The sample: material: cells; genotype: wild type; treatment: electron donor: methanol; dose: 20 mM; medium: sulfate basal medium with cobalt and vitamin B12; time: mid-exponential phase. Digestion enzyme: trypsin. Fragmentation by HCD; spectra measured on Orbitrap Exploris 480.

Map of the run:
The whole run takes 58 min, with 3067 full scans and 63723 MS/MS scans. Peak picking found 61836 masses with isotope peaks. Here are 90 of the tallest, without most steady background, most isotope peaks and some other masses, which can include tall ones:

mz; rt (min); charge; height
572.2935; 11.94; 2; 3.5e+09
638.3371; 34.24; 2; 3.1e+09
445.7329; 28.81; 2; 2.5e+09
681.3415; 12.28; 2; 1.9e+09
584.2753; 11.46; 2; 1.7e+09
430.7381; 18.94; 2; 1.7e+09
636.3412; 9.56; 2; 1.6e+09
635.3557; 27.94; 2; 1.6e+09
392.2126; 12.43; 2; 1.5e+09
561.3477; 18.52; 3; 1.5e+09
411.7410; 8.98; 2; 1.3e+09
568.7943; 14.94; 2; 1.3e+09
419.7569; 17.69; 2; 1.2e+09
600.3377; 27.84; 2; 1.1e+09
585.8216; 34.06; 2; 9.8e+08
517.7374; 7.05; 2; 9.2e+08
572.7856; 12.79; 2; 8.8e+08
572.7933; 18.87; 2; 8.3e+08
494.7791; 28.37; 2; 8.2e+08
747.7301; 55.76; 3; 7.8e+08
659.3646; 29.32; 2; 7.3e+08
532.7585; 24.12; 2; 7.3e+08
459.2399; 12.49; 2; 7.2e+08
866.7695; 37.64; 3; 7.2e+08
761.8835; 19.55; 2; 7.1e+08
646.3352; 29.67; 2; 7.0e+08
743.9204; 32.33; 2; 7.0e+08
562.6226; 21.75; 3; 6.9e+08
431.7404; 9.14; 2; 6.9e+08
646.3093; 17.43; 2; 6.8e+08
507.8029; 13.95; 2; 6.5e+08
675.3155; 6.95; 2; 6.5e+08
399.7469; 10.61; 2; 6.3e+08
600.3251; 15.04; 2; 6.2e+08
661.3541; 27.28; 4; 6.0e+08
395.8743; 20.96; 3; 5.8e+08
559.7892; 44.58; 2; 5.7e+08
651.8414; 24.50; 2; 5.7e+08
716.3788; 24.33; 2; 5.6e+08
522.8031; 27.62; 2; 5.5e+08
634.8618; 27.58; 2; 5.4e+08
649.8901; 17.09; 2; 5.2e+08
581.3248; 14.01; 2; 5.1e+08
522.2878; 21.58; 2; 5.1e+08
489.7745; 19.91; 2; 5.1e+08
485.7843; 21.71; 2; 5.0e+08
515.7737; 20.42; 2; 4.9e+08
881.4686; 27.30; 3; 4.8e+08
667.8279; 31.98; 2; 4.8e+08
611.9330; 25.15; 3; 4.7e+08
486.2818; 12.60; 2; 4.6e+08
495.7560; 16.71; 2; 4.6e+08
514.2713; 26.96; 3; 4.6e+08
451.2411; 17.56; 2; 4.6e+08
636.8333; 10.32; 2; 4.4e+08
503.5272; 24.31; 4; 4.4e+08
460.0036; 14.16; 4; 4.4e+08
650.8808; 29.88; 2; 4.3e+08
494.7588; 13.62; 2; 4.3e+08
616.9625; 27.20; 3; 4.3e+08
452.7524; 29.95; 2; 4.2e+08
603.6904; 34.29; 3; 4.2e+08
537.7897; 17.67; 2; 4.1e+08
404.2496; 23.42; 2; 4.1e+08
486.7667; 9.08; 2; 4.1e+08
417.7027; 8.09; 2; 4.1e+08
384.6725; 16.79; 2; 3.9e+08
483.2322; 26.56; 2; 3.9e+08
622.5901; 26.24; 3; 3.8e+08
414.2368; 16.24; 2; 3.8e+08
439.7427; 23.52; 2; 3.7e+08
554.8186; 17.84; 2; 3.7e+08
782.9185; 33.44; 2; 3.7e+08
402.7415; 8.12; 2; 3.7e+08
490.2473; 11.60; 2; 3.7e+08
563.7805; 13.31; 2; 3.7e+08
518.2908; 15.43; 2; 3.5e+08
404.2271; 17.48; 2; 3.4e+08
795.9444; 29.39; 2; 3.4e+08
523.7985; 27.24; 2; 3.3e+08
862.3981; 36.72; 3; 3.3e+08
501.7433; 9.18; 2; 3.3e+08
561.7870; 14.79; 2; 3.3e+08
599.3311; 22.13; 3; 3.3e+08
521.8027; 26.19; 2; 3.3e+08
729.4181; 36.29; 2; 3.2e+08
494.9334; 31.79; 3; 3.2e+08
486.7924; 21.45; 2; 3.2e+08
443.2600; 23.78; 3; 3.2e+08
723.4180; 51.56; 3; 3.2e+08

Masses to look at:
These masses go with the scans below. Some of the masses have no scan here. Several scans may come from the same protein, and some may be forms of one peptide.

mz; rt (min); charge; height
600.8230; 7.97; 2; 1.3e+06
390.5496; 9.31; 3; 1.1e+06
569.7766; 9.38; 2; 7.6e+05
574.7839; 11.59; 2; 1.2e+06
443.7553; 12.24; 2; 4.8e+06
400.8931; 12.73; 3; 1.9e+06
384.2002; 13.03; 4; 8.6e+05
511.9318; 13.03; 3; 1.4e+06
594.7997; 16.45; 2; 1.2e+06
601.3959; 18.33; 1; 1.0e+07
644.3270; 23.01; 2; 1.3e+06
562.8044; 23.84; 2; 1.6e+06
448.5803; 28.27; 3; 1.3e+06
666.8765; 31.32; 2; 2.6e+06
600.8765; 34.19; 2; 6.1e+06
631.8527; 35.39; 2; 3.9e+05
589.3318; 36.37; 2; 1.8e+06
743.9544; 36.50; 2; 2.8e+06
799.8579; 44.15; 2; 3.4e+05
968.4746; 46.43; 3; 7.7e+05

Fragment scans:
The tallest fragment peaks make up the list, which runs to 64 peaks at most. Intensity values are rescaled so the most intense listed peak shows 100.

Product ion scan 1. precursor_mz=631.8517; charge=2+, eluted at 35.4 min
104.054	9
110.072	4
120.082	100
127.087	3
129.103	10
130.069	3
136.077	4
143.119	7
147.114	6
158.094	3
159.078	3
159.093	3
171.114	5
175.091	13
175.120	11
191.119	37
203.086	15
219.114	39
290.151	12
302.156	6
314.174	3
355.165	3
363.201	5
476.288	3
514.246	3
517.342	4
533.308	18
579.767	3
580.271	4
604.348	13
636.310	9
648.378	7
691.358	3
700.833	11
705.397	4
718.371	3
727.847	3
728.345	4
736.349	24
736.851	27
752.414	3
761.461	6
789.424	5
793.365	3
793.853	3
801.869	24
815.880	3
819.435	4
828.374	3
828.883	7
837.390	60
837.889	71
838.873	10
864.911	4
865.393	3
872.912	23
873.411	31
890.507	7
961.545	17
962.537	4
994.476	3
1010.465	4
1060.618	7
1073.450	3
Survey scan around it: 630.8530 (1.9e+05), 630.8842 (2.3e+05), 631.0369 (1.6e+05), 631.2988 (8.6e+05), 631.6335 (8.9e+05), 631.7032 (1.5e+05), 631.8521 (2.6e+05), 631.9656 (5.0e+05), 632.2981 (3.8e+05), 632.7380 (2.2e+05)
Peak labels: y9 961.545 | b2 203.086 | a2 175.091 | y1-H2O 129.103 | immonium M 104.054 | y6 648.378 | y8 890.507 | y10 1060.618 | b3 302.156 | y1 147.114 | y7 761.461 | b7-H2O 728.345 | y5 517.342
Leading candidate: MAVAEIMTVGLK
Probability: 90%
From: Magnesium transporter MgtE (C3Y92_01850, A0A4P6HG09, Solidesulfovibrio carbinolicus)

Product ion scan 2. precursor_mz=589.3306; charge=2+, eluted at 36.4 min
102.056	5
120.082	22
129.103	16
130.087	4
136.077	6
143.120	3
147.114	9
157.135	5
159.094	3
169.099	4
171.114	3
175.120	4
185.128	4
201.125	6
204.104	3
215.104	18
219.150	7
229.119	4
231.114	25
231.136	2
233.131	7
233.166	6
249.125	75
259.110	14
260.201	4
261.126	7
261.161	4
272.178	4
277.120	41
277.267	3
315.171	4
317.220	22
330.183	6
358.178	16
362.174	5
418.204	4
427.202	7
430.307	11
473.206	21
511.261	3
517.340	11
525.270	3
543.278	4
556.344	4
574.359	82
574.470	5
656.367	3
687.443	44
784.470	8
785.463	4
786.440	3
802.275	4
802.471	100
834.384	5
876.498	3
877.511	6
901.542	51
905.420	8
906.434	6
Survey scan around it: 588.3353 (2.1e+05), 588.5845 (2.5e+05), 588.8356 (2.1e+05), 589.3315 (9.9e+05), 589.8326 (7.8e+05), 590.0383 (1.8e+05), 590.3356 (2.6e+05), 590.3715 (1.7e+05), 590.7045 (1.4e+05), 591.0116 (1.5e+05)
Peak labels: y8 802.471 | y6 574.359 | a2 249.125 | y9 901.542 | y7 687.443 | b2 277.120 | y3 317.220 | immonium F 120.082 | b4-H2O 473.206 | int. VD 215.104 | b3-H2O 358.178 | y1-H2O 129.103 | b2-H2O 259.110 | y5 517.340 | y4 430.307 | y1 147.114 | y8-H2O 784.470 | int. SI 201.125 | a1 102.056 | int. FVD 362.174 | y1-NH3 130.087 | y6-H2O 556.344 | y2 260.201 | int. GSIG 315.171 | int. DL 229.119 | int. LG 171.114 | int. LG-CO 143.120
Leading candidate: EFVDLGSIGLK
Probability: 99%
From: Magnetosome protein MamS/MamX domain-containing protein (C3Y92_09930, A0A4P6HKQ1, Solidesulfovibrio carbinolicus)

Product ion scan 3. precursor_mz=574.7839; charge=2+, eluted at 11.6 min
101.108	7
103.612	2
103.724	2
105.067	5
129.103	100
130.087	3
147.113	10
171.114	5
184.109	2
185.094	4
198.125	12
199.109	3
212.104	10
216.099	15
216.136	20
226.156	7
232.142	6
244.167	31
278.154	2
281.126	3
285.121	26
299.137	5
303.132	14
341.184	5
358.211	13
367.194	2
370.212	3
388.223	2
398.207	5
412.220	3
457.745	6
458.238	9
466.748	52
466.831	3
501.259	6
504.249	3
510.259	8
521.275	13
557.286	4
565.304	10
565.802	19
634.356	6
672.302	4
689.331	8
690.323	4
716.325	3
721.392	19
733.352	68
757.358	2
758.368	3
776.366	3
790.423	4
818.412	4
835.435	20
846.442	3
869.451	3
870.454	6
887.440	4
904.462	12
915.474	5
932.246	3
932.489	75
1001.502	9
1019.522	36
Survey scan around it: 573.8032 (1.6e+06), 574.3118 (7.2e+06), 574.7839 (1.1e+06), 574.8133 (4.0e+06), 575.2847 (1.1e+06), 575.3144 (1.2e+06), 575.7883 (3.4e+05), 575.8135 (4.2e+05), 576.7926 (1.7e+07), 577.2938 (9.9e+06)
Peak labels: y7 733.352 | b3-H2O 285.121 | b2 216.099 | b3 303.132 | y9-H2O++ 458.238 | y2 232.142 | b4-H2O 398.207 | y7-NH3 716.325 | y8 846.442
Leading candidate: SQSIPSTTDGR
Probability: 90%
From: ATP-dependent DNA helicase (C3Y92_19215, A0A4P6I605, Solidesulfovibrio carbinolicus)

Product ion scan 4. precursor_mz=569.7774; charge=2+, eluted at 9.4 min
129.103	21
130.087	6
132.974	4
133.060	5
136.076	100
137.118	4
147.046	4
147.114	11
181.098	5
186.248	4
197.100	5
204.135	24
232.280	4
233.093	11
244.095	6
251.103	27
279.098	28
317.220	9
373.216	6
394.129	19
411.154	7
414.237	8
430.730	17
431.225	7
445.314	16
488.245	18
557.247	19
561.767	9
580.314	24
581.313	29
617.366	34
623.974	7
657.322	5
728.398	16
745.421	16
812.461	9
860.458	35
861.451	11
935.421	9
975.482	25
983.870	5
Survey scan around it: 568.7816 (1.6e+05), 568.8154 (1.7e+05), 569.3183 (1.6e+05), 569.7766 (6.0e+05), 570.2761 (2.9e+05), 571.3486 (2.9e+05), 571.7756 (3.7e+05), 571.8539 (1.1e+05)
Peak labels: immonium Y 136.076 | y8 860.458 | y6 617.366 | b2 279.098 | a2 251.103 | y9 975.482 | y2 204.135 | y1-H2O 129.103 | b3 394.129 | y9++ 488.245 | y8++ 430.730 | y7-NH3 728.398 | y7 745.421 | y4 445.314 | y1 147.114 | b8 935.421 | y3 317.220 | int. GDKI 414.237 | y1-NH3 130.087 | int. DQ 244.095 | y7++ 373.216
Leading candidate: YDDQGDKIGK
Probability: 99%
From: ATP-dependent DNA helicase (C3Y92_19215, A0A4P6I605, Solidesulfovibrio carbinolicus)

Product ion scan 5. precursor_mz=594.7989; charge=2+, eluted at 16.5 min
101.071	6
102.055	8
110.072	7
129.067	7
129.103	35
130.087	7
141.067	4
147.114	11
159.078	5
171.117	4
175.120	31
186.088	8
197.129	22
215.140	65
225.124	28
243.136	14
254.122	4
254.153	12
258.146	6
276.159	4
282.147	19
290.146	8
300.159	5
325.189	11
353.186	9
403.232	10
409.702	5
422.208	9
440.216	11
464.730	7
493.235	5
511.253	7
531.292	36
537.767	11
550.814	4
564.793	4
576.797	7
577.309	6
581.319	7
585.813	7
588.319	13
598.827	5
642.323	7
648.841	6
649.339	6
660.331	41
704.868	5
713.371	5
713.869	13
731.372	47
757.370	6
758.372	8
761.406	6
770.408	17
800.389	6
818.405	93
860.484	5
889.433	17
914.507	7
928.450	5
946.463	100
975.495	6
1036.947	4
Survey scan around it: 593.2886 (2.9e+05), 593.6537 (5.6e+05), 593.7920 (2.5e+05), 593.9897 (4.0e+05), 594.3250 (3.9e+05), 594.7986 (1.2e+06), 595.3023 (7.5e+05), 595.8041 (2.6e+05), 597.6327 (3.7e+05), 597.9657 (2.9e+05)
Peak labels: y9 946.463 | y7 818.405 | a2 215.140 | y6 731.372 | y5 660.331 | y4 531.292 | y1 175.120 | b2-H2O 225.124 | b3-H2O 282.147 | y8 889.433 | b2 243.136 | b5-H2O 440.216 | y3 403.232 | b4-H2O 353.186 | y2 290.146 | a1 102.055 | int. GA 129.067 | y5-H2O 642.323 | b6-H2O 511.253 | y9-H2O++ 464.730 | immonium Q 101.071 | y7-H2O 800.389 | b3 300.159 | y9-H2O 928.450 | int. AS 159.078 | y7++ 409.702 | int. AS-H2O 141.067
Leading candidate: ELGASAEQIDR
Probability: 99%
From: Sodium:proton exchanger (C3Y92_12835, A0A4P6HLI0, Solidesulfovibrio carbinolicus)

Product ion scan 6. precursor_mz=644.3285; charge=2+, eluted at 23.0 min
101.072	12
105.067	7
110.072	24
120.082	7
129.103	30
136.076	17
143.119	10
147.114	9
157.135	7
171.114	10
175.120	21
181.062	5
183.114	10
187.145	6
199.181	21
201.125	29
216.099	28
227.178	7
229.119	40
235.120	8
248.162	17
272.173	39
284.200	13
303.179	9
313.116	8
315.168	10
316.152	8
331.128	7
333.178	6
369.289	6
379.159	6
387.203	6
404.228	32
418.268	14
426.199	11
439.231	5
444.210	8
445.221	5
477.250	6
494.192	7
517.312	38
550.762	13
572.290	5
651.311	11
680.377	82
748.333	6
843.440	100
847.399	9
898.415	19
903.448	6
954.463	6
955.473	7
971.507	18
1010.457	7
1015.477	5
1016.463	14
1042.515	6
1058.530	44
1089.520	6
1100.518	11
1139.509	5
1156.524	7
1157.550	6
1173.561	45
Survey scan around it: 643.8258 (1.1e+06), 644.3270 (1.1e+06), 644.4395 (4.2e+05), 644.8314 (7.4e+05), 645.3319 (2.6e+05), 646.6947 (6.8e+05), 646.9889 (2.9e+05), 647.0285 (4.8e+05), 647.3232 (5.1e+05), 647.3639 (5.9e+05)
Peak labels: y6 843.440 | y5 680.377 | y9 1173.561 | y8 1058.530 | b2 229.119 | y4 517.312 | y3 404.228 | a2 201.125 | int. SQ 216.099 | y1 175.120 | y7 971.507 | immonium Y 136.076 | immonium Q 101.072 | b4-H2O 426.199 | y2 303.179 | b3 316.152 | int. DSQ-H2O 313.116 | b4 444.210 | int. DSQY 494.192 | int. DSQ 331.128 | y9-NH3 1156.524 | y3-NH3 387.203 | y7-H2O++ 477.250
Leading candidate: IDSQYYLTQR via the M+1 peak
Probability: 99%
From: ATP-dependent DNA helicase (C3Y92_19215, A0A4P6I605, Solidesulfovibrio carbinolicus)

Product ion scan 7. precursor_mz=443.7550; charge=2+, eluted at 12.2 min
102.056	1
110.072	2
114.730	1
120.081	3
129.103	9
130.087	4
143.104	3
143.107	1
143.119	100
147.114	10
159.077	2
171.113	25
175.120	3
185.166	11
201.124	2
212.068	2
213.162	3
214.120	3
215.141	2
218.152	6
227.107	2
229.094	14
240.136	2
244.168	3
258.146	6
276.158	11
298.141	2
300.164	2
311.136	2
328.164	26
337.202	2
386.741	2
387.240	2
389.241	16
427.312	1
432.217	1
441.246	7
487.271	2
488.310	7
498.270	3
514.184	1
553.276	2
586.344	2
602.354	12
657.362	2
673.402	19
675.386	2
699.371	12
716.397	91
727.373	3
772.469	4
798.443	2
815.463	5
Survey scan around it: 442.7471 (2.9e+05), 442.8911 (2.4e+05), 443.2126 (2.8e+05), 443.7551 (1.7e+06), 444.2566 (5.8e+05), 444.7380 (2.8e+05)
Peak labels: a2 143.119 | y6 716.397 | int. VNN 328.164 | b2 171.113 | y3 389.241 | int. NN 229.094 | y6-NH3 699.371 | y5 602.354 | int. VI-CO 185.166 | y2 276.158 | y1 147.114 | y1-H2O 129.103 | y4 488.310 | int. NNVI 441.246 | y2-H2O 258.146 | y7 815.463 | y1-NH3 130.087 | int. VN 214.120 | int. VI 213.162 | b5 498.270 | y7-NH3 798.443 | immonium E 102.056
Leading candidate: AVNNVIEK
Probability: 99%
From: a variant or close relative of Enolase (eno, A0A1M4S9P7, Desulfofundulus australicus)

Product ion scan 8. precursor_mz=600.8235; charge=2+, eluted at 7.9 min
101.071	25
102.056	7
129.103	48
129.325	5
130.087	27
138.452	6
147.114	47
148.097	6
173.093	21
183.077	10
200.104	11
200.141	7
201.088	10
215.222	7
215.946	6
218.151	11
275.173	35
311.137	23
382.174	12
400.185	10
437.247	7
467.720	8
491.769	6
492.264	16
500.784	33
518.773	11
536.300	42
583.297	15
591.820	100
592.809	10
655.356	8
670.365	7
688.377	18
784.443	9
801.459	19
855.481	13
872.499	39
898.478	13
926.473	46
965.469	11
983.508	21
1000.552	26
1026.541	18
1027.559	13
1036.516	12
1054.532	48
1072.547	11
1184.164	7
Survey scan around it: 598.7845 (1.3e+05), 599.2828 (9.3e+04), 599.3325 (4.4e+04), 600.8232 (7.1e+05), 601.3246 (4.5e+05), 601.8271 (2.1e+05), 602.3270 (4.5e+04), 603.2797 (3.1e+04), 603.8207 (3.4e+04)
Peak labels: precursor-H2O++ 591.820 | b10 1054.532 | y1-H2O 129.103 | y1 147.114 | b8 926.473 | y10++ 536.300 | y8 872.499 | y3 275.173 | y9++ 500.784 | y1-NH3 130.087 | y9 1000.552 | immonium Q 101.071 | b3-H2O 311.137 | a2 173.093 | y7 801.459 | y6 688.377 | a10 1026.541 | y9-NH3++ 492.264 | a8 898.478 | b4-H2O 382.174 | b10-H2O 1036.516 | int. AQ 200.104 | y2 218.151 | b4 400.185 | b2-H2O 183.077 | b2 201.088 | y6-H2O 670.365 | a1 102.056 | y2-H2O 200.141
Leading candidate: EAQALRQEGAK
Probability: 99%
From: Sodium:proton exchanger (C3Y92_12835, A0A4P6HLI0, Solidesulfovibrio carbinolicus)

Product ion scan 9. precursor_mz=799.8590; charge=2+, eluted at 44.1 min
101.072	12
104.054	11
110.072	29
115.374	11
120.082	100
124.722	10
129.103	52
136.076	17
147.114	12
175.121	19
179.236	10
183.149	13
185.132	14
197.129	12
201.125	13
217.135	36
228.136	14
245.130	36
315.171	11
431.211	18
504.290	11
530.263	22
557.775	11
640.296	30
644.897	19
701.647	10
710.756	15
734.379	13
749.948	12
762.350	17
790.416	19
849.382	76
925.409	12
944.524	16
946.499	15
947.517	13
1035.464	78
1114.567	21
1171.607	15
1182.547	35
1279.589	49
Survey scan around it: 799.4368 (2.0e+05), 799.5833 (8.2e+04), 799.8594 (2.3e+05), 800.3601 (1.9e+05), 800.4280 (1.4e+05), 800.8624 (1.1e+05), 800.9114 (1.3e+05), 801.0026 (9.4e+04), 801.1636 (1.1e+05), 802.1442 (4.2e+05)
Peak labels: immonium F 120.082 | y8 1035.464 | y7 849.382 | y10 1279.589 | int. FP 245.130 | int. FP-CO 217.135 | y9 1182.547 | y10++ 640.296 | y4 530.263 | y1 175.121 | int. PFW 431.211 | y6 762.350 | immonium M 104.054
Leading candidate: DGFPFWSMTPEER
Probability: 99%
From: Magnetosome protein MamS/MamX domain-containing protein (C3Y92_09930, A0A4P6HKQ1, Solidesulfovibrio carbinolicus)

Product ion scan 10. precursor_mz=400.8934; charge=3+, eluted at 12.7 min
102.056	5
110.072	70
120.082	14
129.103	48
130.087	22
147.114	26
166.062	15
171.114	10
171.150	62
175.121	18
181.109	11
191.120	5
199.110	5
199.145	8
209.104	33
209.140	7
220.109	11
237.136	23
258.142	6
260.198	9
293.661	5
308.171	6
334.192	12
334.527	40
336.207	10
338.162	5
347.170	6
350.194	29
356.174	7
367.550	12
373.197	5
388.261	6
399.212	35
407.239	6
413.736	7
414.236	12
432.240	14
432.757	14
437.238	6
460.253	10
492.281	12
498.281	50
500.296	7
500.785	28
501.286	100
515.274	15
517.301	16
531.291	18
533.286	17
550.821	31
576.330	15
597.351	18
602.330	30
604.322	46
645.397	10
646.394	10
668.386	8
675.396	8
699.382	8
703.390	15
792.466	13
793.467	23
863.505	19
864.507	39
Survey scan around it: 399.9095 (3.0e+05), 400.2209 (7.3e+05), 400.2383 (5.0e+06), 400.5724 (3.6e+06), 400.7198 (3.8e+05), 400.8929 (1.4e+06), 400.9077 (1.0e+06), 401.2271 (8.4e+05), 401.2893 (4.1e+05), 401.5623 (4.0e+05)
Peak labels: immonium H 110.072 | y4 498.281 | b6 604.322 | y3 399.212 | y1 175.121 | y5 597.351 | b5 533.286 | b5-H2O 515.274 | a6 576.330 | b7 703.390 | b4 432.240 | immonium F 120.082 | a7 675.396 | y6 668.386 | b5-H2O++ 258.142 | b6-H2O++ 293.661
Leading candidate: RAGFTAVVSHR
Probability: 99%
From: Enolase (eno, A0A1M4S9P7, Desulfofundulus australicus)
Looks chimeric with: VVHAFKEQLK (3+), giving y1 147.114 | b2 199.145 | y2 260.198 | b3 336.207 | y3 388.261 | y4 517.301 | y5 645.397 | y6 792.466 | y7 863.505

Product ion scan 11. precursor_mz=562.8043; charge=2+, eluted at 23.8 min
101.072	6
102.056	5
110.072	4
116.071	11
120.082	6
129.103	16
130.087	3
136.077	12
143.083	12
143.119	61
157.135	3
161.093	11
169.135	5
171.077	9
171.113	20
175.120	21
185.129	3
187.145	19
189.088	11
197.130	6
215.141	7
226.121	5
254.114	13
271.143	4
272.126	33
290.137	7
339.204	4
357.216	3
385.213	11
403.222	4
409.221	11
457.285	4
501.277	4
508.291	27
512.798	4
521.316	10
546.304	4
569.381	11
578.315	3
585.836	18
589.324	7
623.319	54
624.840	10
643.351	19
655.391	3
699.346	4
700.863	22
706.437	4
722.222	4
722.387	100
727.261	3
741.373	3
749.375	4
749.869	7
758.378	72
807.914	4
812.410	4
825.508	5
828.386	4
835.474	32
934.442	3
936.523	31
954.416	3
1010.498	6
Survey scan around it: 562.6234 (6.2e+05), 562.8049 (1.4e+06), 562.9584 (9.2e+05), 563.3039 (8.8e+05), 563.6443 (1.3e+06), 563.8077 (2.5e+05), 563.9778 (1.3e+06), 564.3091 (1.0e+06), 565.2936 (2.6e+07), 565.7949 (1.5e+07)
Peak labels: y6 722.387 | y5 623.319 | b3-H2O 272.126 | y7 835.474 | y8 936.523 | y4 508.291 | y1 175.120 | int. TI-CO 187.145 | immonium Y 136.077 | y3 409.221 | b2 189.088 | a2 161.093 | b4-H2O 385.213 | b2-H2O 171.077 | int. TI 215.141 | b3 290.137 | int. TI-H2O 197.130 | b4 403.222
Leading candidate: STTIVDVYAR
Probability: 99%
From: Enolase (eno, A0A1M4S9P7, Desulfofundulus australicus)

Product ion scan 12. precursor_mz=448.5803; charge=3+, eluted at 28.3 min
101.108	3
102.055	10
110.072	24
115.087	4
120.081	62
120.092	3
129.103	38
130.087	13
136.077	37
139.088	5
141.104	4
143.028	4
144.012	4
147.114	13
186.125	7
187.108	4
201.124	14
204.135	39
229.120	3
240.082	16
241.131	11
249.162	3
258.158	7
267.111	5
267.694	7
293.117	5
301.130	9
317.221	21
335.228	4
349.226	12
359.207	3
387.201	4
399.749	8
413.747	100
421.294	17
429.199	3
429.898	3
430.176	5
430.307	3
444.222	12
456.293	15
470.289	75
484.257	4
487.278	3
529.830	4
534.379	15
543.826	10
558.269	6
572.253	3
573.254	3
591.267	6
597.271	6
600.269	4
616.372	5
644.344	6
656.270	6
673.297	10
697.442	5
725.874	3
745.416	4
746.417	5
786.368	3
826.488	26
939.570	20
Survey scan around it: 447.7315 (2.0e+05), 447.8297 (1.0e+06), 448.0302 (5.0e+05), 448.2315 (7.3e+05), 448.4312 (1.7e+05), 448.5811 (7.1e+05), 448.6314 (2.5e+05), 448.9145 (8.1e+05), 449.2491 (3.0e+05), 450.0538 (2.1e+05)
Peak labels: nothing assigned
Leading candidate: no reliable match

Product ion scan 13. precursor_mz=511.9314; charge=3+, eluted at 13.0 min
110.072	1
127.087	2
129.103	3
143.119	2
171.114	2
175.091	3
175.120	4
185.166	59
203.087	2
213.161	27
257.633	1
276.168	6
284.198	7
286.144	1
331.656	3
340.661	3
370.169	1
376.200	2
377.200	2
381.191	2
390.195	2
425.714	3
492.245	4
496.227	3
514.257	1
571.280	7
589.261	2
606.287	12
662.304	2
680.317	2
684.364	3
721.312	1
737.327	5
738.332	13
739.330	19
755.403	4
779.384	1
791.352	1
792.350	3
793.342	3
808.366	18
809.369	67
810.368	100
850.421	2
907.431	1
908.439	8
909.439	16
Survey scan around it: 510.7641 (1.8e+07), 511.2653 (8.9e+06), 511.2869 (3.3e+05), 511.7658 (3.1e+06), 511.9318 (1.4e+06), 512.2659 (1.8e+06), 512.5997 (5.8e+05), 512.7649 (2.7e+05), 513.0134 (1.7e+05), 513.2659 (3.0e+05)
Peak labels: y5 571.280 | y7 755.403 | y1 175.120 | b4 496.227 | y6 684.364 | b8++ 425.714 | b6++ 340.661 | b6-H2O++ 331.656 | b6 680.317 | b7++ 390.195 | b8 850.421 | b7-H2O++ 381.191 | b6-H2O 662.304 | y3 377.200 | y4++ 257.633 | b7 779.384 | y4 514.257 | immonium H 110.072 | y5++ 286.144
Leading candidate: SRHDPSVALGHMAR
Probability: 90%
From: DUF86 domain-containing protein (C3Y92_06300, A0A4P6HI96, Solidesulfovibrio carbinolicus)
Looks chimeric with: IVAMNSETR (2+), giving b2 213.161 | y2 276.168 | b3 284.198 | y4 492.245 | y5 606.287 | y6 737.327 | y7 808.366 | y8 907.431

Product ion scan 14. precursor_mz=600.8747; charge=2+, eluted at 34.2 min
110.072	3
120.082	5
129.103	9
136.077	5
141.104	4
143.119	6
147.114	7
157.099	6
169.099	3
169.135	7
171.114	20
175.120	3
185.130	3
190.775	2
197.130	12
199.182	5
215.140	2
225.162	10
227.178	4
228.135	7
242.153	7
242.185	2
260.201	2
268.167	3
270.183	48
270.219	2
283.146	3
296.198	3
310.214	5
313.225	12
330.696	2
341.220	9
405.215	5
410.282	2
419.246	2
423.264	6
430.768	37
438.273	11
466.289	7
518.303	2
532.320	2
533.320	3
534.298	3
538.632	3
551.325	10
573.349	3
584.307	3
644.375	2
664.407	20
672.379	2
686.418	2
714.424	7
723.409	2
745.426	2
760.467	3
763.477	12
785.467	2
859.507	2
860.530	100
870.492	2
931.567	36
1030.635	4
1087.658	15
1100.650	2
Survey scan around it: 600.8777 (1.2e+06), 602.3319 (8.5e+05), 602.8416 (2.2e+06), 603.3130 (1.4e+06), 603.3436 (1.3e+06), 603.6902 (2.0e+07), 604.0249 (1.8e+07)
Peak labels: y7 860.530 | b3 270.183 | y7++ 430.768 | y8 931.567 | b2 171.114 | y5 664.407 | y10 1087.658 | int. PV 197.130 | y6 763.477 | a4 313.225 | b5 438.273 | y4 551.325 | b4 341.220 | y1-H2O 129.103 | y8++ 466.289 | int. PV-CO 169.135 | int. PVIQYL 714.424 | y1 147.114 | int. GVA 228.135 | int. IQ 242.153 | y3 423.264 | int. GV 157.099 | a2 143.119 | int. PVI 310.214 | immonium Y 136.077 | int. IQY 405.215 | int. AP-CO 141.104 | y9 1030.635 | int. VAP 268.167 | y4-NH3 534.298 | int. AP 169.099 | y2 260.201 | a3 242.185 | int. IQYL 518.303 | a5 410.282
Leading candidate: LGVAPVIQYLK
Probability: 99%
From: ATP-dependent DNA helicase (C3Y92_19215, A0A4P6I605, Solidesulfovibrio carbinolicus)

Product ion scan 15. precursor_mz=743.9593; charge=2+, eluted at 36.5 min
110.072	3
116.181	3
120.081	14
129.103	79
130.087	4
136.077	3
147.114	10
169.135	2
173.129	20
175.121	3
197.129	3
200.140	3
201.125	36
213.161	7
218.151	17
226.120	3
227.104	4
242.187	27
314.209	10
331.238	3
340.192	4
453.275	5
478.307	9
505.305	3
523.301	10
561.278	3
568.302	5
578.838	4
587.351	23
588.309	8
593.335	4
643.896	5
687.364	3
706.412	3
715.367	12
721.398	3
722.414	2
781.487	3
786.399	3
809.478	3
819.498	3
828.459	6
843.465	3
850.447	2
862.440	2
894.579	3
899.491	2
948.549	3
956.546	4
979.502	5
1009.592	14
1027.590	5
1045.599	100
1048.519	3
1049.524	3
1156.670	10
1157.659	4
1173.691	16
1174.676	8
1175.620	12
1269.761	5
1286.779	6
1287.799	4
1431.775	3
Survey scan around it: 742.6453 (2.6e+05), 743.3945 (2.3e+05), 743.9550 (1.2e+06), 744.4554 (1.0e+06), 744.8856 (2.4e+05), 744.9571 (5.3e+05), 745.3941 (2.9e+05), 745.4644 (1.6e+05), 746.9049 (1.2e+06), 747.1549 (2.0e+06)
Peak labels: y9 1045.599 | y1-H2O 129.103 | b2 201.125 | int. IK 242.187 | y10++ 587.351 | a2 173.129 | y2 218.151 | y10 1173.691 | b9 1009.592 | immonium F 120.081 | int. PELIDF 715.367 | y1 147.114 | b10 1156.670 | y9++ 523.301 | b3 314.209 | y4 478.307 | y11 1286.779 | b11 1269.761 | y11++ 643.896 | y9-H2O 1027.590 | int. PELID 568.302 | int. PELI 453.275 | y5 593.335 | b10++ 578.838 | int. PE 227.104 | y1-NH3 130.087 | int. PEL 340.192 | y8 948.549 | y7 819.498 | b8 894.579 | y2-H2O 200.140 | y6 706.412 | b7 781.487 | y3 331.238 | b9++ 505.305
Leading candidate: SIIKPELIDFIAK
Probability: 90%
From: ATP-dependent DNA helicase (C3Y92_19215, A0A4P6I605, Solidesulfovibrio carbinolicus)

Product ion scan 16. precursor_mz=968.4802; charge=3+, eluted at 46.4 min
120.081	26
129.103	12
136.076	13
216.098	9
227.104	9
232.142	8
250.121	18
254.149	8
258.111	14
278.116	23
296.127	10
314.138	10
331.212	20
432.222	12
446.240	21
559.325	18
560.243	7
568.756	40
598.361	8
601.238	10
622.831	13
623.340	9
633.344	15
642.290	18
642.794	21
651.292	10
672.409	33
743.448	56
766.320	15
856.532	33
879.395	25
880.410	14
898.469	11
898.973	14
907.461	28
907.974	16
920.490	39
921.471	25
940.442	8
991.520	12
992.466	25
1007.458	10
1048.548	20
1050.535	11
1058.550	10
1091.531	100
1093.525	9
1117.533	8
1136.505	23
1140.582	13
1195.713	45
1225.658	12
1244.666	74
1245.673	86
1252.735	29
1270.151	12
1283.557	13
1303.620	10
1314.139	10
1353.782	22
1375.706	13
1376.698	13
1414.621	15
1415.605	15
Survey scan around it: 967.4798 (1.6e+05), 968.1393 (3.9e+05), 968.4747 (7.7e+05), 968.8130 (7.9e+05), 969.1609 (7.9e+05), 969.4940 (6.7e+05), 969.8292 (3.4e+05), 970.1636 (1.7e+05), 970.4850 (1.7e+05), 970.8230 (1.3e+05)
Peak labels: y12 iso1 1245.673 | y12 1244.666 | b10++ 568.756 | y8 920.490 | immonium F 120.081 | b8 879.395 | b10 1136.505 | b11++ iso1 642.794 | y10 1048.548 | b11++ 642.290 | y5 559.325 | b12 1414.621 | b7 766.320 | y12++ 622.831 | y13 iso1 1376.698 | y13 1375.706 | b11 1283.557 | y9 991.520 | b6 651.292 | b9 1007.458 | y20-H2O++ 1117.533 | int. PVG 254.149 | b10-NH3++ 560.243
Leading candidate: HADNNVDIQEFMIMPVGAP[Oxidation]TFAEALR via the M+1 peak
Probability: 80%
From: Enolase (eno, A0A1M4S9P7, Desulfofundulus australicus), if the peptide is right

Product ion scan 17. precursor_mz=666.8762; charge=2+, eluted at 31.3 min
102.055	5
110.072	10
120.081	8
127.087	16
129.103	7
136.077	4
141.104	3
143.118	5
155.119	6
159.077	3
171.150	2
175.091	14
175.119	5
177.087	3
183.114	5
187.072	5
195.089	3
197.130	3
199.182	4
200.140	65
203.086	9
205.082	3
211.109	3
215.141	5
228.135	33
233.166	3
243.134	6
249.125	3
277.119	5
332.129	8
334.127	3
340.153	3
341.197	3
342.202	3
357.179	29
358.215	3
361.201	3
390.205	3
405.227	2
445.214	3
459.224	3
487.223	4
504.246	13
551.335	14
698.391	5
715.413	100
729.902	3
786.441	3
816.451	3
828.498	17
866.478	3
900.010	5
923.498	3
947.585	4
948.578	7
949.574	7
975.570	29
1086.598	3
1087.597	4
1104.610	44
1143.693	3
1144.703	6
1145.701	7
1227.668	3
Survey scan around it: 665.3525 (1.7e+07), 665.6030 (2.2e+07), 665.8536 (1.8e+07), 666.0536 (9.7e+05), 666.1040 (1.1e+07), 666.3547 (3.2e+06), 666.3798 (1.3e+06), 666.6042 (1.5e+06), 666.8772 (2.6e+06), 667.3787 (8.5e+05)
Peak labels: y6 715.413 | a2 200.140 | y9 1104.610 | b2 228.135 | y8 975.570 | b3 357.179 | y7 828.498 | b4 504.246 | immonium F 120.081 | int. IE 243.134 | int. TL 215.141 | y1 175.119 | immonium E 102.055 | y6-NH3 698.391 | int. EF 277.119 | b4-NH3 487.223 | y9-H2O iso1 1087.597 | b3-NH3 340.153 | int. IEF 390.205 | y9-H2O 1086.598 | int. FIP 358.215 | int. EF-CO 249.125 | int. TL-H2O 197.130 | b2-NH3 211.109
Leading candidate: NIEFIPQTTLR via the M+1 peak
Probability: 99%
From: ATP-dependent DNA helicase (C3Y92_19215, A0A4P6I605, Solidesulfovibrio carbinolicus)

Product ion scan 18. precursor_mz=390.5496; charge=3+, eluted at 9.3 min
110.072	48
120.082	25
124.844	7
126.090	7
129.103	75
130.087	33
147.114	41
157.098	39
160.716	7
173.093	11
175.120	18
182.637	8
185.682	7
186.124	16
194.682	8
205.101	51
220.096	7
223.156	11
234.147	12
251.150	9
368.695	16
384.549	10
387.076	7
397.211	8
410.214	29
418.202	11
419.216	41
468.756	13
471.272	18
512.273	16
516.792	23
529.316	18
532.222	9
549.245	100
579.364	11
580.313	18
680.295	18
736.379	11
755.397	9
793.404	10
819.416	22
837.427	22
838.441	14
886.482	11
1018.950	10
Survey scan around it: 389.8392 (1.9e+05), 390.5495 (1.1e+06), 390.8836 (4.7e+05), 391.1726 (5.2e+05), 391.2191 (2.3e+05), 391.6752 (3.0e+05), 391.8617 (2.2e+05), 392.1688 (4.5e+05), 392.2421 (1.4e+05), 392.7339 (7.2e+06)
Peak labels: y1-H2O 129.103 | b3++ 205.101 | immonium H 110.072 | y1 147.114 | b7++ 419.216 | y1-NH3 130.087 | b7-H2O++ 410.214 | y9++ 516.792 | b7-H2O 819.416 | b7 837.427 | b6++ 368.695 | b9++ 512.273 | b8++ 468.756 | y2 234.147 | b6 736.379 | precursor-H2O+++ 384.549
Leading candidate: HDRVEVTVSK
Probability: 99%
From: ATP-dependent DNA helicase (C3Y92_19215, A0A4P6I605, Solidesulfovibrio carbinolicus)

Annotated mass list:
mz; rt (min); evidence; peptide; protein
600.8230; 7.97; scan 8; EAQALRQEGAK; Sodium:proton exchanger (A0A4P6HLI0)
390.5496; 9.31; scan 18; HDRVEVTVSK; ATP-dependent DNA helicase (A0A4P6I605)
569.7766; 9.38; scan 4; YDDQGDKIGK; ATP-dependent DNA helicase (A0A4P6I605)
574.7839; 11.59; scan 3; SQSIPSTTDGR; ATP-dependent DNA helicase (A0A4P6I605)
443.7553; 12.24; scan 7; AVNNVIEK; a variant or close relative of eno
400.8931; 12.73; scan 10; RAGFTAVVSHR; eno
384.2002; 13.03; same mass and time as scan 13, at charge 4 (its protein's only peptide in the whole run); SRHDPSVALGHMAR; DUF86 domain-containing protein (A0A4P6HI96) (rests on one peptide)
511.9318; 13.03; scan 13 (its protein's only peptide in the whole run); SRHDPSVALGHMAR; DUF86 domain-containing protein (A0A4P6HI96) (rests on one peptide)
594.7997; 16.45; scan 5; ELGASAEQIDR; Sodium:proton exchanger (A0A4P6HLI0)
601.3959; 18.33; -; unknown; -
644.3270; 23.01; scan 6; IDSQYYLTQR via the M+1 peak; ATP-dependent DNA helicase (A0A4P6I605)
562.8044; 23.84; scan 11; STTIVDVYAR; eno
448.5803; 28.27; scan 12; unknown; -
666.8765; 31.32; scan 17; NIEFIPQTTLR via the M+1 peak; ATP-dependent DNA helicase (A0A4P6I605)
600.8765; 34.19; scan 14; LGVAPVIQYLK; ATP-dependent DNA helicase (A0A4P6I605)
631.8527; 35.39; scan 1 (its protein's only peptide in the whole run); MAVAEIMTVGLK; Magnesium transporter MgtE (A0A4P6HG09) (rests on one peptide)
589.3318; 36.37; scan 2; EFVDLGSIGLK; Magnetosome protein MamS/MamX domain-containing protein (A0A4P6HKQ1)
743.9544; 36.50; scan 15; SIIKPELIDFIAK; ATP-dependent DNA helicase (A0A4P6I605)
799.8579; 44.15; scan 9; DGFPFWSMTPEER; Magnetosome protein MamS/MamX domain-containing protein (A0A4P6HKQ1)
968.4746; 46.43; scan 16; HADNNVDIQEFMIMPVGAP[Oxidation]TFAEALR via the M+1 peak (uncertain); eno, if the peptide is right

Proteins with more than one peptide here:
- Scans 2 and 9: 2 peptides of Magnetosome protein MamS/MamX domain-containing protein (C3Y92_09930, A0A4P6HKQ1, Solidesulfovibrio carbinolicus). These scans cover residues 91-101 and 141-153 of its 163 residues.
- Scans 3, 4, 6, 14, 15, 17 and 18: 7 peptides of ATP-dependent DNA helicase (C3Y92_19215, A0A4P6I605, Solidesulfovibrio carbinolicus). These scans cover residues 100-110, 211-231, 372-404 and 468-478 of its 547 residues.
- Scans 5 and 8: 2 peptides of Sodium:proton exchanger (C3Y92_12835, A0A4P6HLI0, Solidesulfovibrio carbinolicus). These scans cover residues 514-524 and 544-554 of its 576 residues.
- Scans 7, 10 and 11: 3 peptides of Enolase (eno, A0A1M4S9P7, Desulfofundulus australicus) or of its close relatives. Scan 16 may belong here too.